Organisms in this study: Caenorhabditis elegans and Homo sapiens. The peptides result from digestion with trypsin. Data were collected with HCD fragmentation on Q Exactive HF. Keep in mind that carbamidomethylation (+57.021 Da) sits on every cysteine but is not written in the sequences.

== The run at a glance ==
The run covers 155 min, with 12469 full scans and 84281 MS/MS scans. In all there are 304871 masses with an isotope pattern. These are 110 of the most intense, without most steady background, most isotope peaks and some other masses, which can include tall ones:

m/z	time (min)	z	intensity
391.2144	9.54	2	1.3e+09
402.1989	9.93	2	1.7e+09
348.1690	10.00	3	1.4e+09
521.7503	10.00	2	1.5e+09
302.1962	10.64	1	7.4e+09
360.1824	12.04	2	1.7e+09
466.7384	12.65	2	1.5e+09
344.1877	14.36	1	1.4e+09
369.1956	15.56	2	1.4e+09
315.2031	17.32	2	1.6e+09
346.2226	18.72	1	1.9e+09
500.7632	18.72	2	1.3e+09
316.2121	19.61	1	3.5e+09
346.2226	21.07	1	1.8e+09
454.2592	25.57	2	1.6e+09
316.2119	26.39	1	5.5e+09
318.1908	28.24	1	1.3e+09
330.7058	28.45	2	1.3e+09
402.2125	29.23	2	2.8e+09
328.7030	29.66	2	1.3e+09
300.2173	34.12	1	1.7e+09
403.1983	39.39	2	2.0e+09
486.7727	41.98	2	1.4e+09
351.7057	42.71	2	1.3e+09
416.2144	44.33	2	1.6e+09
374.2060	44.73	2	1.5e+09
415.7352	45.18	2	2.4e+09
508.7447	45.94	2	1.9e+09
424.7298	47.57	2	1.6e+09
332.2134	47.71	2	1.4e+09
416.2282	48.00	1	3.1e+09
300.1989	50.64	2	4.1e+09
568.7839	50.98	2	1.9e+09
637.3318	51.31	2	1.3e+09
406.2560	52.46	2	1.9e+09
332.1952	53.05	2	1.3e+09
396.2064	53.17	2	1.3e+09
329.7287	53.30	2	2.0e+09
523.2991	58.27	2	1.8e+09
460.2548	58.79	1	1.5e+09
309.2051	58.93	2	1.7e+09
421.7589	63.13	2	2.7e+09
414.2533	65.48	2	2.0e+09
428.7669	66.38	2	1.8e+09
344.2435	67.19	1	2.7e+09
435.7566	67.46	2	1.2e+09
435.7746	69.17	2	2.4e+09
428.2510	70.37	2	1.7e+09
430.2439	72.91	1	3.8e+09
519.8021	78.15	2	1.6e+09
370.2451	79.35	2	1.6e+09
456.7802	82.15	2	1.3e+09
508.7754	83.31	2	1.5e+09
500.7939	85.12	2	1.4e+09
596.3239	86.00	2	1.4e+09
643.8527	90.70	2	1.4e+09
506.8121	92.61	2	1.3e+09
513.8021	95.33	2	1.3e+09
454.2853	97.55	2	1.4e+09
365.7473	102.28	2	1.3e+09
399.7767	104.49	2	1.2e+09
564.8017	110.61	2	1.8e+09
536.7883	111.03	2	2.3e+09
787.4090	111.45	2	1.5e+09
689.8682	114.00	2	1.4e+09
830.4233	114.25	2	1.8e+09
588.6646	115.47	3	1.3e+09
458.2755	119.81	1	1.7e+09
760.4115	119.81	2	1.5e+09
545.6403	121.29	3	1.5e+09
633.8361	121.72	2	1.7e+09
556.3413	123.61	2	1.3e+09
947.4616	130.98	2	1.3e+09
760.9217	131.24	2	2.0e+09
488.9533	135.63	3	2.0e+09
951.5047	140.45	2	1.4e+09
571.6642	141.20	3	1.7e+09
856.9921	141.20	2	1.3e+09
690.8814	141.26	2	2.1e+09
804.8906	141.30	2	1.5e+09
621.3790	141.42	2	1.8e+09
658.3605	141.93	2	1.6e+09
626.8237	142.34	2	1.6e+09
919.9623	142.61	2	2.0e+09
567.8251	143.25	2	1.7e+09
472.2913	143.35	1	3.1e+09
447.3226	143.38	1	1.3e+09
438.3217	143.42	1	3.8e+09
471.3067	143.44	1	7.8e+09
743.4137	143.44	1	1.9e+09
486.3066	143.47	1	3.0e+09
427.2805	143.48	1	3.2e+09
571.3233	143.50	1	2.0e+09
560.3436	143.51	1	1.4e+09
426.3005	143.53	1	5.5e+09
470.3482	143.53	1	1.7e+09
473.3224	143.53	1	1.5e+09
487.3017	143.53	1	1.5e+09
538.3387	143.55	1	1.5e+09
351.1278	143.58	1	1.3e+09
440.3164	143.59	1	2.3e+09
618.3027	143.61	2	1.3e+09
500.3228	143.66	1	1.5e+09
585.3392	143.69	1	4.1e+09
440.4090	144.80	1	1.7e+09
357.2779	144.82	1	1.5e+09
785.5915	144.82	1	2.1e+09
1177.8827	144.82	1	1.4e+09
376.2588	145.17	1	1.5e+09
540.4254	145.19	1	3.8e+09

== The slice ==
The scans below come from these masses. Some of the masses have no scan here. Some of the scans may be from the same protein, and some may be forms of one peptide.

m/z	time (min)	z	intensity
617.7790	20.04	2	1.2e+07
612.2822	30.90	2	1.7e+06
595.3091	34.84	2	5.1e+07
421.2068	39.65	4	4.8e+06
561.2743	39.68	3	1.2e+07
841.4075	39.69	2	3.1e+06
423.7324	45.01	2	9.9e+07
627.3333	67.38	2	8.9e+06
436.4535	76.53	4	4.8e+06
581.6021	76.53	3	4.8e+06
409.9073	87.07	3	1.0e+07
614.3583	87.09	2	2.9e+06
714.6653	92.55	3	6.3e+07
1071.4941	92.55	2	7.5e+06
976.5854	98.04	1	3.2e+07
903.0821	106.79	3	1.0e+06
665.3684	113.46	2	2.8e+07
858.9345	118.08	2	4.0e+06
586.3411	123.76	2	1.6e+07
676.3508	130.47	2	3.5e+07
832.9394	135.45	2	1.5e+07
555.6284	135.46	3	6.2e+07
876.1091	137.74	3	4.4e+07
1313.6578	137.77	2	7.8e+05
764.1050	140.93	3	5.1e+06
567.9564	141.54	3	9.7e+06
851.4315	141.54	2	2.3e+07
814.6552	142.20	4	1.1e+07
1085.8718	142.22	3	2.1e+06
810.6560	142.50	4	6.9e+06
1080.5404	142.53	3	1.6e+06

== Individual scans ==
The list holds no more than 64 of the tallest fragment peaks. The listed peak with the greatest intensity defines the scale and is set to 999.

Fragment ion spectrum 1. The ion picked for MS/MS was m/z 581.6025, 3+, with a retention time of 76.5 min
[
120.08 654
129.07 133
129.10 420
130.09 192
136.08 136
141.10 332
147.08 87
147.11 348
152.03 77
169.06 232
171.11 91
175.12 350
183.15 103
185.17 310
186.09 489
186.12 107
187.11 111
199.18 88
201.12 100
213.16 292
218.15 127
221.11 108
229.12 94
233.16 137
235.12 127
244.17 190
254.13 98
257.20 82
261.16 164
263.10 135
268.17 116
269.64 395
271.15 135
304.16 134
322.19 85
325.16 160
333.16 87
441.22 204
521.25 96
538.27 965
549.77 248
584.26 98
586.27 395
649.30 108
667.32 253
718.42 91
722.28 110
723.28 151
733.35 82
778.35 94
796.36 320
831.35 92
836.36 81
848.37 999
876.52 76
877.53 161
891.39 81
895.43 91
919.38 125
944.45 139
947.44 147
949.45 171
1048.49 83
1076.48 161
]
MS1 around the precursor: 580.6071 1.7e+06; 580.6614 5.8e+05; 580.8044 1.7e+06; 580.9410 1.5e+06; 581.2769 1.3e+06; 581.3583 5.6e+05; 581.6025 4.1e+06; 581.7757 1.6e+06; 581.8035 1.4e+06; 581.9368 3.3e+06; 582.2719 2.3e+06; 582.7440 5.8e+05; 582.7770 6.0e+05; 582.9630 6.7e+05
ID: NRWEFDVEEPHER - secure, 99%
From: NADH dehydrogenase [ubiquinone] iron-sulfur protein 4, mitochondrial (lpd-5, Q9N4L8)
Explained peaks:
mz,ion
120.08,immonium F
175.12,y1
221.11,y3^2
229.12,b3^2
235.12,int(PH)
254.13,b2-17
263.10,int(FD)
269.64,y4^2
271.15,b2
304.16,y2
325.16,y5-18^2
441.22,y3
521.25,y4-17
538.27,y4
586.27,b4
649.30,y5-18
667.32,y5
733.35,b5
778.35,y6-18
796.36,y6
831.35,b6-17
848.37,b6
895.43,y7
947.44,b7
1076.48,b8

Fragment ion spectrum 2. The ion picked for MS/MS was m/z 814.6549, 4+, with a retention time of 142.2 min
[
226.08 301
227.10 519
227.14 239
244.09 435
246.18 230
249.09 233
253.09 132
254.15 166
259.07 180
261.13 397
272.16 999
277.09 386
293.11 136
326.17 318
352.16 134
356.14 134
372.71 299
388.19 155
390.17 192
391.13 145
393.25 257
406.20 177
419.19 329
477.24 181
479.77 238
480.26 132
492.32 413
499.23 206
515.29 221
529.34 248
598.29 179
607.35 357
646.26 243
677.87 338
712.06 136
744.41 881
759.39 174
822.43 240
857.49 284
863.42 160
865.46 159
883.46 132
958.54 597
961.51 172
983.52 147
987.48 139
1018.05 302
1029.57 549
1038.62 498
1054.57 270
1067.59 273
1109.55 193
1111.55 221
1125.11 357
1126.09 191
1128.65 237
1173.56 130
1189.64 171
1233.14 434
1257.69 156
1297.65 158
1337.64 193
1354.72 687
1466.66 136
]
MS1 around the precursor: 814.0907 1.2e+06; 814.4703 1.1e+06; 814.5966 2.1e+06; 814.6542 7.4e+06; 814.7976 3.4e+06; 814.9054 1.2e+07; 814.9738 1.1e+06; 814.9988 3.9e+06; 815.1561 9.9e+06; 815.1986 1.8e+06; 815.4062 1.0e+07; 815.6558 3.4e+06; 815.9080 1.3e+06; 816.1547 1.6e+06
ID: SALM(ox)ENESEDVLTRFYPEVATLHDVFVK - secure, 99%
From: Long-chain-fatty-acid--CoA ligase (acs-5, Q9XWD1)
Explained peaks:
mz,ion
226.08,int(EN-18)
227.10,int(PE)
244.09,int(EN)
246.18,y2
249.09,int(M(ox)E-28)
253.09,int(HD)
254.15,b3-18
259.07,int(M(ox)E-18)
261.13,int(LM(ox))
272.16,b3
277.09,int(M(ox)E)
326.17,int(PEV)
352.16,int(HDV)
372.71,y6^2
390.17,int(LM(ox)E)
391.13,int(M(ox)EN)
393.25,y3
419.19,b4
479.77,y8^2
492.32,y4
499.23,int(HDVF)
515.29,y9^2
607.35,y5
677.87,y12^2
712.06,y18^3
744.41,y6
822.43,y21^3
857.49,y7
958.54,y8
961.51,y16^2
1018.05,y17^2
1029.57,y9
1067.59,y18^2
1125.11,y19^2
1128.65,y10
1233.14,y21^2
1257.69,y11
1297.65,y22^2
Looks chimeric with: EYLALPAEIVPATIK (2+), giving b2 293.11, b3 406.20, b4 477.24, y5 529.34, y10 1038.62

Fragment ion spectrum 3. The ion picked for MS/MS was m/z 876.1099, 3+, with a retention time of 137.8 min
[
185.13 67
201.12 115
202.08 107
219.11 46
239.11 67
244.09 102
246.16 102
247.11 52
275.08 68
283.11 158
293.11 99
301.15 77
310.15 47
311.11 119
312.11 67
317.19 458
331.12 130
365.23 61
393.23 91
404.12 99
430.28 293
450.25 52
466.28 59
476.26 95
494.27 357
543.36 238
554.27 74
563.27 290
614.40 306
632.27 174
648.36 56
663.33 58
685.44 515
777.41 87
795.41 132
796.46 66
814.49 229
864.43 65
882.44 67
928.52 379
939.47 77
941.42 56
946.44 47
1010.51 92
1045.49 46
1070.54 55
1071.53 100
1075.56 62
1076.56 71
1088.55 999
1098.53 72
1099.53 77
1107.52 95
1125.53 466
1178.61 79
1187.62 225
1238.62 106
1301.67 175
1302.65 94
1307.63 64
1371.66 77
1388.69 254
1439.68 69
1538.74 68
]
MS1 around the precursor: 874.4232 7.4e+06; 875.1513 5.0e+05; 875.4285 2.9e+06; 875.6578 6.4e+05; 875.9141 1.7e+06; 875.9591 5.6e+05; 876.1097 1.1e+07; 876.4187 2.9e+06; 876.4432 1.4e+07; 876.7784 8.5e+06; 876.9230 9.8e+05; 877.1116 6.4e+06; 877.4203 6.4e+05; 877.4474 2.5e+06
ID: LAAHTPGFSGADISNVCNEAALIAAR - secure, 99%
From: AFG3-like protein spg-7 (spg-7, Q9N3T5)
Explained peaks:
mz,ion
185.13,b2
201.12,int(IS)
202.08,int(SN)
239.11,int(HT)
246.16,y2
275.08,int(CN)
301.15,int(SNV)
310.15,int(AHT)
317.19,y3
331.12,int(SGAD)
365.23,a4
393.23,b4
404.12,int(CNE)
430.28,y4
466.28,a5
476.26,b5-18
494.27,b5
543.36,y5
554.27,b12-18^2
563.27,b12^2
614.40,y6
663.33,b14^2
685.44,y7
777.41,b8-18
795.41,b8
814.49,y8
864.43,b9-18
882.44,b9
928.52,y9
939.47,b10
1010.51,b11
1070.54,y10-18
1071.53,y10-17
1088.55,y10
1107.52,b12-18
1125.53,b12
1187.62,y11
1238.62,b13
1301.67,y12
1307.63,b14-18
1371.66,y13-17
1388.69,y13
1439.68,b15
1538.74,b16

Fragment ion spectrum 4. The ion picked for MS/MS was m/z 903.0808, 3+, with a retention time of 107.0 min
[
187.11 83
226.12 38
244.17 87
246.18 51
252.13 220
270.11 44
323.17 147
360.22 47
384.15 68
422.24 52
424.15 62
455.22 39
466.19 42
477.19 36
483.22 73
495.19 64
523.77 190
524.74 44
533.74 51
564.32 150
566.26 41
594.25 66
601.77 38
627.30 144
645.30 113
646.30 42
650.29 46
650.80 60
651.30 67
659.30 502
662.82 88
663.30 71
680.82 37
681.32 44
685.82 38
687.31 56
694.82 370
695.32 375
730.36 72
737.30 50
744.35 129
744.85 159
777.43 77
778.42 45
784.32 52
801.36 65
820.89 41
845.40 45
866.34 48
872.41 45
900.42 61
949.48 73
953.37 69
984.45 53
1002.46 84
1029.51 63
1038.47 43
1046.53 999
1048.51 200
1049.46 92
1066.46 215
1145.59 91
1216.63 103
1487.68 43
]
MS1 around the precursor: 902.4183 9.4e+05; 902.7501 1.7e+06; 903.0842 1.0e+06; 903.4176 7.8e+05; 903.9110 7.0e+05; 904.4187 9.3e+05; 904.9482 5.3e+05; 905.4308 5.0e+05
ID: no reliable match

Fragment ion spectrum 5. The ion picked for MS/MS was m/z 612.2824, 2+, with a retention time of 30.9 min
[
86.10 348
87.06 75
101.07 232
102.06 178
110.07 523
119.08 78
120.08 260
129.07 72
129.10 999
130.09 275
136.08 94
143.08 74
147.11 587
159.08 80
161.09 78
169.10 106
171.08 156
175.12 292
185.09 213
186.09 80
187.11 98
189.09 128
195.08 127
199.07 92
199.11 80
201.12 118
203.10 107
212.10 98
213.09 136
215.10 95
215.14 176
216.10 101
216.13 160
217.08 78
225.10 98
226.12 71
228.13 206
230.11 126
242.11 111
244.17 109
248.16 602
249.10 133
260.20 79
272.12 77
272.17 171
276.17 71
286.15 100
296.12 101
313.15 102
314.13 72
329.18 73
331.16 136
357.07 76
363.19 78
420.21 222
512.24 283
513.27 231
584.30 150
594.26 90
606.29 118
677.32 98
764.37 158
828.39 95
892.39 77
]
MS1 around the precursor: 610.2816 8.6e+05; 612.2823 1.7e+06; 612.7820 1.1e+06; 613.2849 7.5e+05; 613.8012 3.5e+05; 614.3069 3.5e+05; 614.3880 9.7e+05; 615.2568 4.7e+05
ID: ETTQSAWGN(deam)TK - secure, 99%
From: NADH dehydrogenase [ubiquinone] iron-sulfur protein 4, mitochondrial (lpd-5, Q9N4L8)
Explained peaks:
mz,ion
101.07,immonium Q
102.06,a1
129.10,y1-18
130.09,y1-17
147.11,y1
203.10,a2
213.09,b2-18
248.16,y2
313.15,int(TTQ-18)
314.13,b3-18
331.16,int(TTQ)
363.19,y3
420.21,y4
606.29,y5
677.32,y6

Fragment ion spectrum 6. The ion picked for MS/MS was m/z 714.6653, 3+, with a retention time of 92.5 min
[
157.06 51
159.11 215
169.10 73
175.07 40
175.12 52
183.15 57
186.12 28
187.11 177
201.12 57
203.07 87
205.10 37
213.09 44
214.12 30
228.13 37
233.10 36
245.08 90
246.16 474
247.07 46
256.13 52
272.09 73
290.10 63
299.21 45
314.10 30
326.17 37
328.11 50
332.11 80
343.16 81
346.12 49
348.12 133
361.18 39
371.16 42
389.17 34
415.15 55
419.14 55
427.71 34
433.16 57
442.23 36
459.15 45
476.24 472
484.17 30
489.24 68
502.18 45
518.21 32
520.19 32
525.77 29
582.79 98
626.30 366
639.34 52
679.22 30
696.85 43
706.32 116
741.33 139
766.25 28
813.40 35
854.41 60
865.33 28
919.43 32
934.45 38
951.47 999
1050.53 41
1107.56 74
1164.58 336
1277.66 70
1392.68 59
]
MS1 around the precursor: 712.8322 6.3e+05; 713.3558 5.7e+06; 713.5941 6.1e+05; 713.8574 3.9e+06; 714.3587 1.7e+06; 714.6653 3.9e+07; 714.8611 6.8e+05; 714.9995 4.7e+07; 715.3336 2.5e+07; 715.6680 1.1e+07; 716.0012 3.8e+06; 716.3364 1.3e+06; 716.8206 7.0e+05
ID: VSSDETMDIGGVPLDHQDAR - secure, 99%
From: NADH dehydrogenase [ubiquinone] iron-sulfur protein 4, mitochondrial (lpd-5, Q9N4L8)
Explained peaks:
mz,ion
157.06,int(SS-18)
159.11,a2
169.10,b2-18
175.07,int(SS)
175.12,y1
187.11,b2
203.07,int(SD)
205.10,int(TM-28)
214.12,int(GGV)
228.13,int(IGG)
233.10,int(TM)
245.08,int(DE)
246.16,y2
247.07,int(MD)
256.13,b3-18
272.09,int(SSD-18)
290.10,int(SSD)
314.10,int(SDE-18)
326.17,int(PLD)
328.11,int(DET-18)
332.11,int(SDE)
343.16,int(DIGG)
346.12,int(DET)
348.12,int(TMD)
361.18,y3
389.17,b4
419.14,int(SSDE)
427.71,y7^2
433.16,int(SDET)
476.24,y8^2
489.24,y4
518.21,b5
525.77,y9^2
582.79,y11^2
626.30,y5
639.34,y12^2
696.85,y13^2
706.32,int(PLDHQD)
741.33,y6
854.41,y7
865.33,b8
934.45,y8-17
951.47,y8
1050.53,y9
1107.56,y10
1164.58,y11
1277.66,y12
1392.68,y13

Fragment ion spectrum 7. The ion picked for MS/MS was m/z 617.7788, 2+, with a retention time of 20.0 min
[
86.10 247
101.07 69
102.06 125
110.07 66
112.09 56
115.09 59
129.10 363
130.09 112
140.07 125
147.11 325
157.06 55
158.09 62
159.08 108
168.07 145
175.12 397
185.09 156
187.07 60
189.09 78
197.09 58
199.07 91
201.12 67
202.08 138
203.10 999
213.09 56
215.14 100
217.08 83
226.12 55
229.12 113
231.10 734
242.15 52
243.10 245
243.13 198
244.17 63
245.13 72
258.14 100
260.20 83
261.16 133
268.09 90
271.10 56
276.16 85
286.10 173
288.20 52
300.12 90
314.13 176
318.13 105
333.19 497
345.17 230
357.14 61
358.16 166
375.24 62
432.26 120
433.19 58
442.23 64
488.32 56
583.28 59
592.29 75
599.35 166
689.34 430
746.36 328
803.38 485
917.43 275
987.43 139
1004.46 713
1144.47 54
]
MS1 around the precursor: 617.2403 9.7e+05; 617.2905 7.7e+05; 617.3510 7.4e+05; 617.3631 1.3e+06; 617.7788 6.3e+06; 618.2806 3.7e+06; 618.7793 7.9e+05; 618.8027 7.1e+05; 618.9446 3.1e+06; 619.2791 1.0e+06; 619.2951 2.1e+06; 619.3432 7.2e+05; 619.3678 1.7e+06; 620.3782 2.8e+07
ID: TESNGGPCVGTR - secure, 99%
From: Long-chain-fatty-acid--CoA ligase (acs-5, Q9XWD1)
Explained peaks:
mz,ion
102.06,immonium E
112.09,immonium R-17
158.09,y1-17
159.08,int(GT)
175.12,y1
189.09,int(ES-28)
199.07,int(ES-18)
202.08,int(SN)
203.10,a2
213.09,b2-18
217.08,int(ES)
231.10,b2
258.14,int(VGT)
300.12,b3-18
318.13,b3
333.19,y3
345.17,y6^2
432.26,y4
592.29,y5
689.34,y6
746.36,y7
803.38,y8
917.43,y9
987.43,y10-17
1004.46,y10

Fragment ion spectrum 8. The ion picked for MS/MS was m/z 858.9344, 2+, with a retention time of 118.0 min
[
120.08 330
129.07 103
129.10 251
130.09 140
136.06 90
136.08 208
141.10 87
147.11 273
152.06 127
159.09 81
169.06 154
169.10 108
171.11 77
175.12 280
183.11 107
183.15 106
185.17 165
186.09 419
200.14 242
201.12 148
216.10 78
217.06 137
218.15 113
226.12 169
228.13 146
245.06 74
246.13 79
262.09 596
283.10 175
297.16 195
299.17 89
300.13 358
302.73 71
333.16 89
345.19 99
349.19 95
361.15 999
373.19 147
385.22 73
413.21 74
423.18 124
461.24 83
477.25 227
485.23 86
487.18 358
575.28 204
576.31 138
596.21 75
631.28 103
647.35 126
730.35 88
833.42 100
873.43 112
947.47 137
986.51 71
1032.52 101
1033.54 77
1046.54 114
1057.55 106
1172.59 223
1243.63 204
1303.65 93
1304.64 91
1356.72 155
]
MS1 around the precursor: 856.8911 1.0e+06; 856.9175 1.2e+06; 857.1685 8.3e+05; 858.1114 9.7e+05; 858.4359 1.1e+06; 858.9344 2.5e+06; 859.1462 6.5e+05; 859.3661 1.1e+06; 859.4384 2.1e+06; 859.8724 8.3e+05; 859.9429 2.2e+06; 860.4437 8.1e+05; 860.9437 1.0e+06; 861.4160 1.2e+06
ID: M(ox)NVLADALNAINNAEK - probable, 95%
From: Ribosomal Protein, Small subunit (rps-15a, O17218)
Explained peaks:
mz,ion
129.10,y1-18
130.09,y1-17
147.11,y1
245.06,b2-17
262.09,b2
297.16,b3-64
299.17,int(ALN)
333.16,a3
361.15,b3
461.24,y4
575.28,y5
873.43,y8
986.51,y9
1057.55,y10
1172.59,y11
1243.63,y12
1356.72,y13
Looks chimeric with: GQNIEQVNWAVGAMAK (2+), giving b2 186.09, y2 218.15, b3 300.13, y3 349.19, b4 413.21, y5 477.25, y6 576.31, y7 647.35, y9 947.47, y10 1046.54, y12 1303.65

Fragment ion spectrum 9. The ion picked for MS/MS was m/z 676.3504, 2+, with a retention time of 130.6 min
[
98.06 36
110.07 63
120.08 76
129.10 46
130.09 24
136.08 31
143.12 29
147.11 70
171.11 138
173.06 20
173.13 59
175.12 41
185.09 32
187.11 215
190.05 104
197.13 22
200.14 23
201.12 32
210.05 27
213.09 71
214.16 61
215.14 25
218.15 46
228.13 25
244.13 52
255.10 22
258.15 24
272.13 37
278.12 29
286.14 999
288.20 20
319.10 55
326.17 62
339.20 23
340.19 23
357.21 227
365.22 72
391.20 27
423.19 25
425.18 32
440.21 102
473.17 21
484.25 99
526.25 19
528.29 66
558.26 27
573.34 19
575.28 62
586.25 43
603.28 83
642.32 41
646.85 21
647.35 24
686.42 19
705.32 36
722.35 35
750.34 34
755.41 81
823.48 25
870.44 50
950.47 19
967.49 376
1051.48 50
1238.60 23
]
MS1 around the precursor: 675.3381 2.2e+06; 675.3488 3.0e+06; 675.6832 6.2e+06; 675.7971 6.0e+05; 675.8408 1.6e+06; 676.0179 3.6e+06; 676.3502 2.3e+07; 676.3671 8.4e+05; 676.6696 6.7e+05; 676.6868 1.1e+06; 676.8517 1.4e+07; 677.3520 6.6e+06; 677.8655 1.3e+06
ID: LGDVPDLNYFAK - secure, 99%
From: Long-chain-fatty-acid--CoA ligase (acs-5, Q9XWD1)
Explained peaks:
mz,ion
120.08,immonium F
129.10,y1-18
130.09,y1-17
136.08,immonium Y
143.12,a2
147.11,y1
171.11,b2
173.06,int(GD)
185.09,int(PD-28)
197.13,int(VP)
200.14,y2-18
201.12,y2-17
213.09,int(PD)
218.15,y2
228.13,int(LN)
258.15,a3
272.13,int(GDV)
278.12,int(NY)
286.14,b3
326.17,int(PDL)
365.22,y3
391.20,int(LNY)
425.18,int(NYF)
440.21,int(PDLN)
484.25,y8^2
528.29,y4
603.28,int(PDLNY)
642.32,y5
750.34,int(PDLNYF)
755.41,y6
870.44,y7
950.47,y8-17
967.49,y8
1238.60,y11

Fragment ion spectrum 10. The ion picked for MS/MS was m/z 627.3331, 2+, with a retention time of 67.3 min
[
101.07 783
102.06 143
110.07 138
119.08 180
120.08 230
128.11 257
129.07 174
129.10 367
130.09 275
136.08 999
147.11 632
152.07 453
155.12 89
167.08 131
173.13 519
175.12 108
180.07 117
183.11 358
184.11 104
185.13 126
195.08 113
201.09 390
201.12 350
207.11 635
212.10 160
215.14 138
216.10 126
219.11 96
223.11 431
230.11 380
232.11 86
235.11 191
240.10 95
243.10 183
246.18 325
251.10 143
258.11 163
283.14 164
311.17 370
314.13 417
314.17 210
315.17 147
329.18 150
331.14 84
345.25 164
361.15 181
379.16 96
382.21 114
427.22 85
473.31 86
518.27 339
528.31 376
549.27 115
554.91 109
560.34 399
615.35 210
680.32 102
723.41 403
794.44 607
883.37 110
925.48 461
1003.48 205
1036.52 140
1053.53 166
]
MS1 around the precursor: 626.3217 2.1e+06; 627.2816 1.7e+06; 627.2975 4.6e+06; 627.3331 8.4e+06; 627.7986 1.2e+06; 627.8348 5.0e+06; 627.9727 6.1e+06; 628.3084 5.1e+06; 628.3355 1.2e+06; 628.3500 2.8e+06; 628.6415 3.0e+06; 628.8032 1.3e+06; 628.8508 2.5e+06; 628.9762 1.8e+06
ID: VTQMAYSQVVK - secure, 99%
From: AFG3-like protein spg-7 (spg-7, Q9N3T5)
Explained peaks:
mz,ion
101.07,immonium Q
129.10,y1-18
130.09,y1-17
136.08,immonium Y
147.11,y1
173.13,a2
183.11,b2-18
201.12,b2
207.11,int(AY-28)
212.10,int(TQ-18)
216.10,int(SQ)
223.11,int(YS-28)
230.11,int(TQ)
235.11,int(AY)
246.18,y2
251.10,int(YS)
311.17,b3-18
315.17,int(SQV)
329.18,b3
331.14,int(QMA)
345.25,y3
361.15,int(TQM)
379.16,int(YSQ)
473.31,y4
518.27,y9-18^2
560.34,y5
723.41,y6
794.44,y7
925.48,y8
1036.52,y9-17
1053.53,y9

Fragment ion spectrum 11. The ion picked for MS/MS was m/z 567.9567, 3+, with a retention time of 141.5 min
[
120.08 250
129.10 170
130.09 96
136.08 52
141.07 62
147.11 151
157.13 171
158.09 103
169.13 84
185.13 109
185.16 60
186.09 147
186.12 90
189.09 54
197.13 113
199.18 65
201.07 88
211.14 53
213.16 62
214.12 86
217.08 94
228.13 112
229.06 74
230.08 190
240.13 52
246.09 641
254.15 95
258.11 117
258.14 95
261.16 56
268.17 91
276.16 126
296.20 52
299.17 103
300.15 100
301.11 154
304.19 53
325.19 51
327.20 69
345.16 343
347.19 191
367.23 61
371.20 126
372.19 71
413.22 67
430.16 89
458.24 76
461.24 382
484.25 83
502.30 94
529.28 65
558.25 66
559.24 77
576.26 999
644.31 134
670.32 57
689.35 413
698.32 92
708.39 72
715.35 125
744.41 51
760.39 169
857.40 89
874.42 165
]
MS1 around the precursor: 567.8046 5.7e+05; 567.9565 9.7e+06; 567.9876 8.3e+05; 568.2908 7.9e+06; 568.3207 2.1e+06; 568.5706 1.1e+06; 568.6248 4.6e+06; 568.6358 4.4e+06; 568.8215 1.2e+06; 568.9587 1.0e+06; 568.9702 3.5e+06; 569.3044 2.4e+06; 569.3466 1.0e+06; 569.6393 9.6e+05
ID: MNVLADALNAIN(deam)NAEK - probable, 85%; or MNVLADALNAINN(deam)AEK - outside chance, 10%
The fragments leave the site open.
From: Ribosomal Protein, Small subunit (rps-15a, O17218)
Explained peaks (best match):
mz,ion
129.10,y1-18
130.09,y1-17
147.11,y1
157.13,int(LA-28)
158.09,int(NA-28)
185.13,int(LA)
185.16,int(VL-28)
186.09,int(NA)
186.12,int(NV-28)
213.16,int(VL)
214.12,int(NV)
228.13,int(LN)
229.06,b2-17
230.08,int(N(deam)N)
246.09,b2
258.11,int(ADA)
258.14,y2-18
276.16,y2
299.17,int(ALN)
300.15,int(LAD)
301.11,int(N(deam)NA)
327.20,int(NVL)
345.16,b3
347.19,y3
430.16,int(N(deam)NAE)
458.24,b4
461.24,y4
529.28,b5
558.25,y5-18
559.24,y5-17
576.26,y5
644.31,b6
689.35,y6
698.32,b7-17
715.35,b7
760.39,y7
857.40,y8-17
874.42,y8

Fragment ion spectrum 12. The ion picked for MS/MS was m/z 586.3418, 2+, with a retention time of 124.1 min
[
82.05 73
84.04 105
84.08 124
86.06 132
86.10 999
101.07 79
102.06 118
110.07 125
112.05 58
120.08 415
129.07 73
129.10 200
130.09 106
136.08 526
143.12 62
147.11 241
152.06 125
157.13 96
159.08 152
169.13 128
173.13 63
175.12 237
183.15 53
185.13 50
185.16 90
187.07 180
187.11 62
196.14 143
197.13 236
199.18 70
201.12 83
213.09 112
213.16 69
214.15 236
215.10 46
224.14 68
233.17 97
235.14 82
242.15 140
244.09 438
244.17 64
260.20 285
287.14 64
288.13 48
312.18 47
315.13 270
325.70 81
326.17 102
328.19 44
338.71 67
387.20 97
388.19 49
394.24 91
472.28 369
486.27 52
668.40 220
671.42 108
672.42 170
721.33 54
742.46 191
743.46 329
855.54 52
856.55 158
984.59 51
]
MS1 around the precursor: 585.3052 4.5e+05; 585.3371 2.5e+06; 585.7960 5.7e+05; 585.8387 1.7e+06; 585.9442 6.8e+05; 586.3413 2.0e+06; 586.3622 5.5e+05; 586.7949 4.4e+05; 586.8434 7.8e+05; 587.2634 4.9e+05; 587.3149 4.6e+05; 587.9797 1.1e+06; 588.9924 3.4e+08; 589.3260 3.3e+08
ID: QIYVPVPDIK - secure, 99%
From: AFG3-like protein spg-7 (spg-7, Q9N3T5)
Explained peaks:
mz,ion
84.04,immonium Q-17
84.08,immonium K-17
86.10,immonium L/I
101.07,a1
129.10,y1-18
130.09,y1-17
136.08,immonium Y
147.11,y1
214.15,a2
224.14,b2-18
242.15,b2
260.20,y2
325.70,y6-18^2
326.17,int(PDI)
387.20,b3-18
388.19,b3-17
472.28,y4
486.27,b4-18
668.40,y6

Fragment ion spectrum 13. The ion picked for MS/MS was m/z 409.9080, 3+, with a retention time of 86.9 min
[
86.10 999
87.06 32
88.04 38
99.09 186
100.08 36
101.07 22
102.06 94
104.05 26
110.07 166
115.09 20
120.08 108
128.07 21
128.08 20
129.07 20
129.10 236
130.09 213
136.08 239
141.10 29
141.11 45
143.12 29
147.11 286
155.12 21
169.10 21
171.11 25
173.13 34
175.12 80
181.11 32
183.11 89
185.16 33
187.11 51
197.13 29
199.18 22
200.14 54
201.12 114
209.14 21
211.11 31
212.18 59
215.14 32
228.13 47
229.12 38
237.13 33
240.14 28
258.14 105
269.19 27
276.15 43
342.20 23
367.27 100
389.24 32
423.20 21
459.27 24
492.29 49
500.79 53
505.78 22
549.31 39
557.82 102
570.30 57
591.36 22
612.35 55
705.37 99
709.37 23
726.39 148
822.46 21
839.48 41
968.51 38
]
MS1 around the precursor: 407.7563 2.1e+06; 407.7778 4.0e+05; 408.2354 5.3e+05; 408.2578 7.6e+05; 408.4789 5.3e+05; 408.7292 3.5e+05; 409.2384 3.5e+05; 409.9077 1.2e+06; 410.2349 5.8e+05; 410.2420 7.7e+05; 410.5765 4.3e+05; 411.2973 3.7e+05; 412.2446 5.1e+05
ID: LNIRLNDLEK - secure, 99%
From: Ribosomal Protein, Small subunit (rps-15a, O17218)
Explained peaks:
mz,ion
86.10,immonium L/I
87.06,immonium N
88.04,immonium D
102.06,immonium E
129.10,y1-18
130.09,y1-17
147.11,y1
200.14,a2
201.12,int(DL-28)
211.11,b2-17
228.13,b2
229.12,int(DL)
258.14,y2-18
276.15,y2
389.24,y3
500.79,y8^2
549.31,y9-17^2
557.82,y9^2
822.46,b7-17
839.48,b7

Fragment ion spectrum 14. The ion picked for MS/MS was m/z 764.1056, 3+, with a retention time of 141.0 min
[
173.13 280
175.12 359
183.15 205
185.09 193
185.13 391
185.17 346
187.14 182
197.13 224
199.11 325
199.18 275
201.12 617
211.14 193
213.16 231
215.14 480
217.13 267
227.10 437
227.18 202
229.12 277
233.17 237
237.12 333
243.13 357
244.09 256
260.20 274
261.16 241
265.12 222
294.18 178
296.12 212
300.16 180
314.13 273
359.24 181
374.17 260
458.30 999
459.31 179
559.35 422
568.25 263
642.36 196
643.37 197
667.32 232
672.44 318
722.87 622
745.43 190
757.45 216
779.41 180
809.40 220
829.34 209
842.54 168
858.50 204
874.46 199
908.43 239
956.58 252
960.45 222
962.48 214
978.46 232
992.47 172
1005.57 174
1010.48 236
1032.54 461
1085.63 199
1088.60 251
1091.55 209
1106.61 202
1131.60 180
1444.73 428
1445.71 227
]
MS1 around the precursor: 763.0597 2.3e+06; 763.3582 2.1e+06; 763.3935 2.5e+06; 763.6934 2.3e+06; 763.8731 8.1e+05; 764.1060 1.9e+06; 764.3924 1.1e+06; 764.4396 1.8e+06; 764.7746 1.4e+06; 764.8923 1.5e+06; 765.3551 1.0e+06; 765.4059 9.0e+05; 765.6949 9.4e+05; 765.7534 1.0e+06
ID: KVILTSDTFTVENGLLTPTLK - secure, 99%
From: Long-chain-fatty-acid--CoA ligase (acs-5, Q9XWD1)
Explained peaks:
mz,ion
211.14,b2-17
260.20,y2
300.16,int(TPT)
458.30,y4
559.35,y5
643.37,y12^2
672.44,y6
757.45,b7
842.54,y8
858.50,b8
956.58,y9
1005.57,b9
1085.63,y10
1088.60,b10-18
1106.61,b10

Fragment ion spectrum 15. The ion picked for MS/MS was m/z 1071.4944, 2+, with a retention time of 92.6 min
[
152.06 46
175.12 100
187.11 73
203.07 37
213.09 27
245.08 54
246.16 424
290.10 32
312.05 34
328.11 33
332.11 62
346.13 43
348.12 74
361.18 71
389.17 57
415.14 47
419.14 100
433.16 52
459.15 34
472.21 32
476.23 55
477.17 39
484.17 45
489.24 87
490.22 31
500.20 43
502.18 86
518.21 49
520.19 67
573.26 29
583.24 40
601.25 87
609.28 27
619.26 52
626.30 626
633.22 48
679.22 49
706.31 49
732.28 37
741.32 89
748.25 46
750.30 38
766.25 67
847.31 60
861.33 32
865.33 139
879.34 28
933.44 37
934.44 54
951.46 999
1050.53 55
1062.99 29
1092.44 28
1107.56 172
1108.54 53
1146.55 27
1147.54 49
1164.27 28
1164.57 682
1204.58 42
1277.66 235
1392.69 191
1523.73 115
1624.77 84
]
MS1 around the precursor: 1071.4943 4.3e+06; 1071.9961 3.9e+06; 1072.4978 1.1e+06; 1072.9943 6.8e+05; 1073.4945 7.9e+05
The same neutral mass as scan 6, at another charge and at about the same time. Recurring here: that scan's y5, y6, y8, y9, y10, y11, y12 and y13.
ID: VSSDETMDIGGVPLDHQDAR - secure, 99%
From: NADH dehydrogenase [ubiquinone] iron-sulfur protein 4, mitochondrial (lpd-5, Q9N4L8)
Explained peaks:
mz,ion
175.12,y1
187.11,b2
203.07,int(SD)
245.08,int(DE)
246.16,y2
290.10,int(SSD)
328.11,int(DET-18)
332.11,int(SDE)
346.13,int(DET)
348.12,int(TMD)
361.18,y3
389.17,b4
419.14,int(SSDE)
433.16,int(SDET)
472.21,y4-17
477.17,int(DETM)
489.24,y4
500.20,b5-18
518.21,b5
601.25,b6-18
609.28,y5-17
619.26,b6
626.30,y5
706.31,int(PLDHQD)
732.28,b7-18
741.32,y6
750.30,b7
847.31,b8-18
865.33,b8
933.44,y8-18
934.44,y8-17
951.46,y8
1050.53,y9
1092.44,b11
1107.56,y10
1147.54,y11-17
1164.57,y11
1277.66,y12
1392.69,y13
1523.73,y14
1624.77,y15

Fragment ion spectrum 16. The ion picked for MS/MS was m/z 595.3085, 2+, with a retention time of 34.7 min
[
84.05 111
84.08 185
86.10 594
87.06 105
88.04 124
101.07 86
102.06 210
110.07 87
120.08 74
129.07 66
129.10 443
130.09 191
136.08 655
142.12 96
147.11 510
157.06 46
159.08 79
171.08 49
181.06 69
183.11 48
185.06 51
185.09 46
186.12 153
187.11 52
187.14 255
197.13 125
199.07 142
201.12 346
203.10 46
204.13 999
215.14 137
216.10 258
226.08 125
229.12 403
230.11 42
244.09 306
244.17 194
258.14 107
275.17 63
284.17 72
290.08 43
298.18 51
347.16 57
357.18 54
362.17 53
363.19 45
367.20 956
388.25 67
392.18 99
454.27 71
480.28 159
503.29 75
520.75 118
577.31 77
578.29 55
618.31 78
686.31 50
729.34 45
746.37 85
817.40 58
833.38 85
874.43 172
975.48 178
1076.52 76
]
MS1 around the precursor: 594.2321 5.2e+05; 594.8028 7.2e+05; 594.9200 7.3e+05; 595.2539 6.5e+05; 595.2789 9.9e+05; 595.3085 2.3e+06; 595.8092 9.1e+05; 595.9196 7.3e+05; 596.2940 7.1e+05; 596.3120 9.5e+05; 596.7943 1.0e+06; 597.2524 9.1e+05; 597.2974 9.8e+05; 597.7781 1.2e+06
ID: ITTGAQDDLQK - secure, 99%
From: AFG3-like protein spg-7 (spg-7, Q9N3T5)
Explained peaks:
mz,ion
84.05,immonium Q-17
84.08,immonium K-17
86.10,immonium L/I
88.04,immonium D
101.07,immonium Q
129.10,y1-18
130.09,y1-17
147.11,y1
187.14,a2
197.13,b2-18
215.14,b2
230.11,int(TGA)
258.14,y2-17
275.17,y2
298.18,b3-18
357.18,int(DLQ)
388.25,y3
503.29,y4
618.31,y5
729.34,y6-17
746.37,y6
817.40,y7
874.43,y8
975.48,y9
1076.52,y10

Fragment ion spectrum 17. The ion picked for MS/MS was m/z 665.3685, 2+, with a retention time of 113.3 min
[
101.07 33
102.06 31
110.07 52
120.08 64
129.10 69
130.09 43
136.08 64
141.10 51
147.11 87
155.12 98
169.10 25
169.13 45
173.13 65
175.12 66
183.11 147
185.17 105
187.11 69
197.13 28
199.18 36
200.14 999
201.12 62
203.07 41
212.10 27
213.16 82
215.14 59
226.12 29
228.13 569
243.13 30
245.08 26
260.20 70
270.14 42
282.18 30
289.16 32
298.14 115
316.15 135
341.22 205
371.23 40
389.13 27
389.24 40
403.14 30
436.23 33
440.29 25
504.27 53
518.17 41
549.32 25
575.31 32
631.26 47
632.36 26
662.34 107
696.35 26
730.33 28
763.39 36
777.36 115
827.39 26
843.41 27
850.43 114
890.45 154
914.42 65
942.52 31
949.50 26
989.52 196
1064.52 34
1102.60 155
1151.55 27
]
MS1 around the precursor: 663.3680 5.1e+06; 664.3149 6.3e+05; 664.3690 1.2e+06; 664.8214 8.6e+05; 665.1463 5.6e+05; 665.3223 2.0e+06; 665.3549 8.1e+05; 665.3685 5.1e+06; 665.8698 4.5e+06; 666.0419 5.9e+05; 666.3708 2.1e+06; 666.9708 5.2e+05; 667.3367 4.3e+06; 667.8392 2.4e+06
ID: NIIVIDSADELK - secure, 99%
From: Long-chain-fatty-acid--CoA ligase (acs-5, Q9XWD1)
Explained peaks:
mz,ion
102.06,immonium E
129.10,y1-18
130.09,y1-17
147.11,y1
185.17,int(IV-28)
200.14,a2
203.07,int(DS)
213.16,int(IV)
215.14,int(EL-28)
228.13,b2
243.13,int(EL)
245.08,int(DE)
260.20,y2
298.14,int(IDS-18)
316.15,int(IDS)
341.22,b3
371.23,y3-18
389.13,int(DSAD)
389.24,y3
403.14,int(SADE)
440.29,b4
504.27,y4
575.31,y5
662.34,y6
777.36,y7
890.45,y8
989.52,y9
1102.60,y10

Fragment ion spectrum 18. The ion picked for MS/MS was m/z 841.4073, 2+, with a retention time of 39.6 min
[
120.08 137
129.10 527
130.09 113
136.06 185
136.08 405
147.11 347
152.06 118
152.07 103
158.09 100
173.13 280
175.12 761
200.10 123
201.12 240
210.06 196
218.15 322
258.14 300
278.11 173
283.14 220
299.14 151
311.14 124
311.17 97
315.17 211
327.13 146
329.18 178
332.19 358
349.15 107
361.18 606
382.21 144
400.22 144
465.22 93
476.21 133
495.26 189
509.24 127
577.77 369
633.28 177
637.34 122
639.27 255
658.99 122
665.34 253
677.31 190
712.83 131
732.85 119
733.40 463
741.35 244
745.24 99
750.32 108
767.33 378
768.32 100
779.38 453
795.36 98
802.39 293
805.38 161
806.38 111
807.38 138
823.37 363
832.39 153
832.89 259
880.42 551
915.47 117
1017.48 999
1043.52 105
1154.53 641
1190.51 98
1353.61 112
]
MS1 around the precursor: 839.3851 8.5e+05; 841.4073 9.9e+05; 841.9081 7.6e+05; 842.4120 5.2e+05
ID: SLGAAQHHLQYDADR - secure, 99%
From: AFG3-like protein spg-7 (spg-7, Q9N3T5)
Explained peaks:
mz,ion
136.08,immonium Y
158.09,y1-17
173.13,a2
175.12,y1
200.10,int(AQ)
201.12,b2
258.14,b3
311.17,b4-18
329.18,b4
361.18,y3
382.21,b5-18
400.22,b5
476.21,y4
509.24,y8^2
577.77,y9^2
633.28,y10-17^2
637.34,a7
639.27,y5
665.34,b7
677.31,y11^2
712.83,y12^2
741.35,y13^2
767.33,y6
802.39,b8
832.39,p-18^2
832.89,p-17^2
880.42,y7
915.47,b9
1017.48,y8
1043.52,b10
1154.53,y9
1353.61,y11

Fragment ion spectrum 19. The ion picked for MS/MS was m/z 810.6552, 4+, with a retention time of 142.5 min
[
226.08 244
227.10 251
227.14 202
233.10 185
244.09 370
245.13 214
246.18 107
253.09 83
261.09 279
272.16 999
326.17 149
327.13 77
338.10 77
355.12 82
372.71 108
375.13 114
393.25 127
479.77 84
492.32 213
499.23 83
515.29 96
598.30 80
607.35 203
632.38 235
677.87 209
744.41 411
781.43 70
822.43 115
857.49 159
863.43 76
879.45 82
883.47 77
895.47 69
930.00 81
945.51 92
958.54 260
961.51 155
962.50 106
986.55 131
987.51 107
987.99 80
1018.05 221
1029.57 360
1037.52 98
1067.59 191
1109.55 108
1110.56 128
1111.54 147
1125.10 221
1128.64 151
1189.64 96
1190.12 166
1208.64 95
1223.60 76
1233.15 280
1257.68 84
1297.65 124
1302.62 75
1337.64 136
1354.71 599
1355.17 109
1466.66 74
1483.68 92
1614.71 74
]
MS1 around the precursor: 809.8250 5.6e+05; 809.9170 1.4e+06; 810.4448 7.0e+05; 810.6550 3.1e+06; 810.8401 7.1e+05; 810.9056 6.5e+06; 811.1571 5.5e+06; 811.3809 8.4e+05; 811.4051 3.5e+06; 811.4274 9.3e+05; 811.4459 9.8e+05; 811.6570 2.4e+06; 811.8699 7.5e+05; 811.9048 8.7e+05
Compared with scan 2, the neutral mass is about 16.00 Da lighter. The peaks in common include that scan's y12^2, y16^2, y17^2, y18^2, y19^2, y21^2, y21^3 and y22^2.
ID: SALMENESEDVLTRFYPEVATLHDVFVK - secure, 99%
From: Long-chain-fatty-acid--CoA ligase (acs-5, Q9XWD1)
Explained peaks:
mz,ion
226.08,int(EN-18)
227.10,int(PE)
233.10,int(ME-28)
244.09,int(EN)
245.13,int(LM)
246.18,y2
253.09,int(HD)
261.09,int(ME)
272.16,b3
326.17,int(PEV)
372.71,y6^2
375.13,int(MEN)
393.25,y3
479.77,y8^2
492.32,y4
499.23,int(HDVF)
515.29,y9^2
607.35,y5
677.87,y12^2
744.41,y6
822.43,y21^3
857.49,y7
958.54,y8
961.51,y16^2
1018.05,y17^2
1029.57,y9
1067.59,y18^2
1125.10,y19^2
1128.64,y10
1189.64,y20^2
1233.15,y21^2
1257.68,y11
1297.65,y22^2

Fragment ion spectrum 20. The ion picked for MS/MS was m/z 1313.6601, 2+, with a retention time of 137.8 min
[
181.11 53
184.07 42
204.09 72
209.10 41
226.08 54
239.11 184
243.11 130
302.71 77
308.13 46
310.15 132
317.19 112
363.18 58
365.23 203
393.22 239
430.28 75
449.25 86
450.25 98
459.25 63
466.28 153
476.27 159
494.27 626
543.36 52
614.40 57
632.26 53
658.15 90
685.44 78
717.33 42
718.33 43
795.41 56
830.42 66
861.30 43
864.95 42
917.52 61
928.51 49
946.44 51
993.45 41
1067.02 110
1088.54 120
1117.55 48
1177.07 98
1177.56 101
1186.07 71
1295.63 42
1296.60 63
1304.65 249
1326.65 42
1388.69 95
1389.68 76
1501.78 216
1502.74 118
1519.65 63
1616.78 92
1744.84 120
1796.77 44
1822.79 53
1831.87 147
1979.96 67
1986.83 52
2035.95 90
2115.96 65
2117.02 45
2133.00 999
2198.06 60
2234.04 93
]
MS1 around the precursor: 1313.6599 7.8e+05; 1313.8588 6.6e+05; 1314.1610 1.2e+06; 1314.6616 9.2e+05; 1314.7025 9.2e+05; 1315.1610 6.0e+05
The same neutral mass as scan 3, at another charge and at about the same time. The peaks in common include scan 3's y3, y4, y5, y6, y7, y9, y10 and y13.
ID: LAAHTPGFSGADISNVCNEAALIAAR - secure, 99%
From: AFG3-like protein spg-7 (spg-7, Q9N3T5)
Explained peaks:
mz,ion
181.11,int(AH-28)
209.10,int(AH)
239.11,int(HT)
310.15,int(AHT)
317.19,y3
365.23,a4
393.22,b4
430.28,y4
476.27,b5-18
494.27,b5
543.36,y5
614.40,y6
685.44,y7
795.41,b8
928.51,y9
1067.02,y21^2
1088.54,y10
1117.55,y22^2
1177.07,y23-18^2
1177.56,y23-17^2
1186.07,y23^2
1304.65,p-18^2
1388.69,y13
1501.78,y14
1616.78,y15
1744.84,y17
1831.87,y18
2035.95,y20
2133.00,y21

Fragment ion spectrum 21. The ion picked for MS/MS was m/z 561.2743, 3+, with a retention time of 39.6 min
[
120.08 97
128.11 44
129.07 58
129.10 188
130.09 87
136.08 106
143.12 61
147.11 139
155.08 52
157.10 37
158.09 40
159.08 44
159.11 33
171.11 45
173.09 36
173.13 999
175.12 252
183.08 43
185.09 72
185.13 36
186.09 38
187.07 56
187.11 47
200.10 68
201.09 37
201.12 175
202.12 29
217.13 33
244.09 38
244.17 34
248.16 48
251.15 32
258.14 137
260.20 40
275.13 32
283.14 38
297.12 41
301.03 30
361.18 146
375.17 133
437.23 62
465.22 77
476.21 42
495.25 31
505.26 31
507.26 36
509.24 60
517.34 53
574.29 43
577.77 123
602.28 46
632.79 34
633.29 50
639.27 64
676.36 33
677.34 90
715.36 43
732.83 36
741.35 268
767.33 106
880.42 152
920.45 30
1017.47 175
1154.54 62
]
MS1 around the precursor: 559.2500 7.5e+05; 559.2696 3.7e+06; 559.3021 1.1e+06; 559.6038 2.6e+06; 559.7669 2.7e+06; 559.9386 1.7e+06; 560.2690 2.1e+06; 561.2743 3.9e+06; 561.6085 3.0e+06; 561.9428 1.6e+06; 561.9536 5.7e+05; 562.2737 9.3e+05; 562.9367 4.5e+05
Same neutral mass as scan 18, at another charge and at about the same time. The peaks in common include that scan's y5, y6, y7, y8, y8^2, y9, y9^2 and y13^2.
ID: SLGAAQHHLQYDADR - secure, 99%
From: AFG3-like protein spg-7 (spg-7, Q9N3T5)
Explained peaks:
mz,ion
129.07,int(GA)
136.08,immonium Y
143.12,int(LG-28)
158.09,y1-17
159.08,int(DA-28)
171.11,int(LG)
173.13,a2
175.12,y1
187.07,int(DA)
200.10,int(AQ)
201.12,b2
251.15,int(HL)
258.14,b3
275.13,int(HH)
361.18,y3
375.17,y6-18^2
476.21,y4
509.24,y8^2
577.77,y9^2
632.79,y10-18^2
633.29,y10-17^2
639.27,y5
732.83,y13-17^2
741.35,y13^2
767.33,y6
880.42,y7
1017.47,y8
1154.54,y9

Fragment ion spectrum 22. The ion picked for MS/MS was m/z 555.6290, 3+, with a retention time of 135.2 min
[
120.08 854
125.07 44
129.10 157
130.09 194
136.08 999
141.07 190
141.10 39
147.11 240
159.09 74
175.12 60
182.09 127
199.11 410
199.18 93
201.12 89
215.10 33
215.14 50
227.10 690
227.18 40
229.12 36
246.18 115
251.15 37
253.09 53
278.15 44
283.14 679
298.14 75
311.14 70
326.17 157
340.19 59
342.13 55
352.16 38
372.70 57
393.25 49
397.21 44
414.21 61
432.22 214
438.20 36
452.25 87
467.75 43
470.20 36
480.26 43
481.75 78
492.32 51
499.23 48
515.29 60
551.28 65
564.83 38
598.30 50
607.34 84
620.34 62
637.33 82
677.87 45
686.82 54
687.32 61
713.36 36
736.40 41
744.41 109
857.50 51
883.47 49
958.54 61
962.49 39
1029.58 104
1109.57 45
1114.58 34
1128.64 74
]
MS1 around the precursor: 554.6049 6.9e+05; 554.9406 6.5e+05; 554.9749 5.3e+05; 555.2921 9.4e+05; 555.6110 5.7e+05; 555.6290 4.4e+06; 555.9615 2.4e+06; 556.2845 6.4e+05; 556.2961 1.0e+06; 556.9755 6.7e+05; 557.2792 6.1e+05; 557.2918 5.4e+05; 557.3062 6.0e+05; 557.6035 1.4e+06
Compared with scan 19, the neutral mass is about 1574.73 Da lighter. Shared peaks include scan 19's y6, y6^2, y7, y8, y9, y9^2, y10 and y12^2.
ID: FYPEVATLHDVFVK - secure, 99%
From: Long-chain-fatty-acid--CoA ligase (acs-5, Q9XWD1)
Explained peaks:
mz,ion
120.08,immonium F
129.10,y1-18
130.09,y1-17
136.08,immonium Y
147.11,y1
199.11,int(PE-28)
201.12,int(EV-28)
215.10,int(DV)
215.14,int(TL)
227.10,int(PE)
229.12,int(EV)
246.18,y2
251.15,int(LH)
253.09,int(HD)
283.14,a2
311.14,b2
326.17,int(PEV)
352.16,int(HDV)
372.70,y6^2
393.25,y3
397.21,int(PEVA)
452.25,y12^3
492.32,y4
499.23,int(HDVF)
515.29,y9^2
564.83,y10^2
607.34,y5
620.34,y11-18^2
677.87,y12^2
744.41,y6
857.50,y7
958.54,y8
1029.58,y9
1128.64,y10

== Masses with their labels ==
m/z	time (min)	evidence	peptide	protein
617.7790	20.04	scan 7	TESNGGPCVGTR	acs-5
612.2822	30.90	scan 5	ETTQSAWGN(deam)TK	lpd-5
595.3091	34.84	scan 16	ITTGAQDDLQK	spg-7
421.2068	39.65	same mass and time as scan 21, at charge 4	SLGAAQHHLQYDADR	spg-7
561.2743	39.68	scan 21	SLGAAQHHLQYDADR	spg-7
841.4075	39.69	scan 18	SLGAAQHHLQYDADR	spg-7
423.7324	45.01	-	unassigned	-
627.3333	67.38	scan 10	VTQMAYSQVVK	spg-7
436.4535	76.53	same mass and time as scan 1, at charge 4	NRWEFDVEEPHER	lpd-5
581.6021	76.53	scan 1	NRWEFDVEEPHER	lpd-5
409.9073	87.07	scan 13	LNIRLNDLEK	rps-15a
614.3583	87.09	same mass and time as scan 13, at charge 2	LNIRLNDLEK	rps-15a
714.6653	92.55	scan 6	VSSDETMDIGGVPLDHQDAR	lpd-5
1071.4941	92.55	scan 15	VSSDETMDIGGVPLDHQDAR	lpd-5
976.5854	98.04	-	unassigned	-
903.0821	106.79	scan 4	unassigned	-
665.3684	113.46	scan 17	NIIVIDSADELK	acs-5
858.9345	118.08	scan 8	M(ox)NVLADALNAINNAEK	rps-15a
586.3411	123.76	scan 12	QIYVPVPDIK	spg-7
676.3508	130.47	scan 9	LGDVPDLNYFAK	acs-5
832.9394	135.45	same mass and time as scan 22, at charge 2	FYPEVATLHDVFVK	acs-5
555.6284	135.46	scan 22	FYPEVATLHDVFVK	acs-5
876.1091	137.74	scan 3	LAAHTPGFSGADISNVCNEAALIAAR	spg-7
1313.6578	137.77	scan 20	LAAHTPGFSGADISNVCNEAALIAAR	spg-7
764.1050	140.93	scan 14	KVILTSDTFTVENGLLTPTLK	acs-5
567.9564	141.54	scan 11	MNVLADALNAIN(deam)NAEK (site uncertain)	rps-15a
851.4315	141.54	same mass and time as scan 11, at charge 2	MNVLADALNAIN(deam)NAEK (site uncertain)	rps-15a
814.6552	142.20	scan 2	SALM(ox)ENESEDVLTRFYPEVATLHDVFVK	acs-5
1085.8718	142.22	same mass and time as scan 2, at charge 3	SALM(ox)ENESEDVLTRFYPEVATLHDVFVK	acs-5
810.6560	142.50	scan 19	SALMENESEDVLTRFYPEVATLHDVFVK	acs-5
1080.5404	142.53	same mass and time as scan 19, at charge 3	SALMENESEDVLTRFYPEVATLHDVFVK	acs-5

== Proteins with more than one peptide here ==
- Scans 1, 5, 6 and 15: 3 peptides of NADH dehydrogenase [ubiquinone] iron-sulfur protein 4, mitochondrial (lpd-5, Q9N4L8). These scans cover residues 55-74, 84-94 and 142-154 of its 176 residues.
- Scans 2, 7, 9, 14, 17, 19 and 22: 6 peptides of Long-chain-fatty-acid--CoA ligase (acs-5, Q9XWD1). These scans cover residues 54-81, 84-95, 206-217, 478-489 and 643-663 of its 687 residues.
- Scans 3, 10, 12, 16, 18, 20 and 21: 5 peptides of AFG3-like protein spg-7 (spg-7, Q9N3T5). These scans cover residues 201-215, 459-468, 494-519 and 627-648 of its 782 residues.
- Scans 8, 11 and 13: 2 peptides of Ribosomal Protein, Small subunit (rps-15a, O17218). These scans cover residues 4-19 and 79-88 of its 130 residues.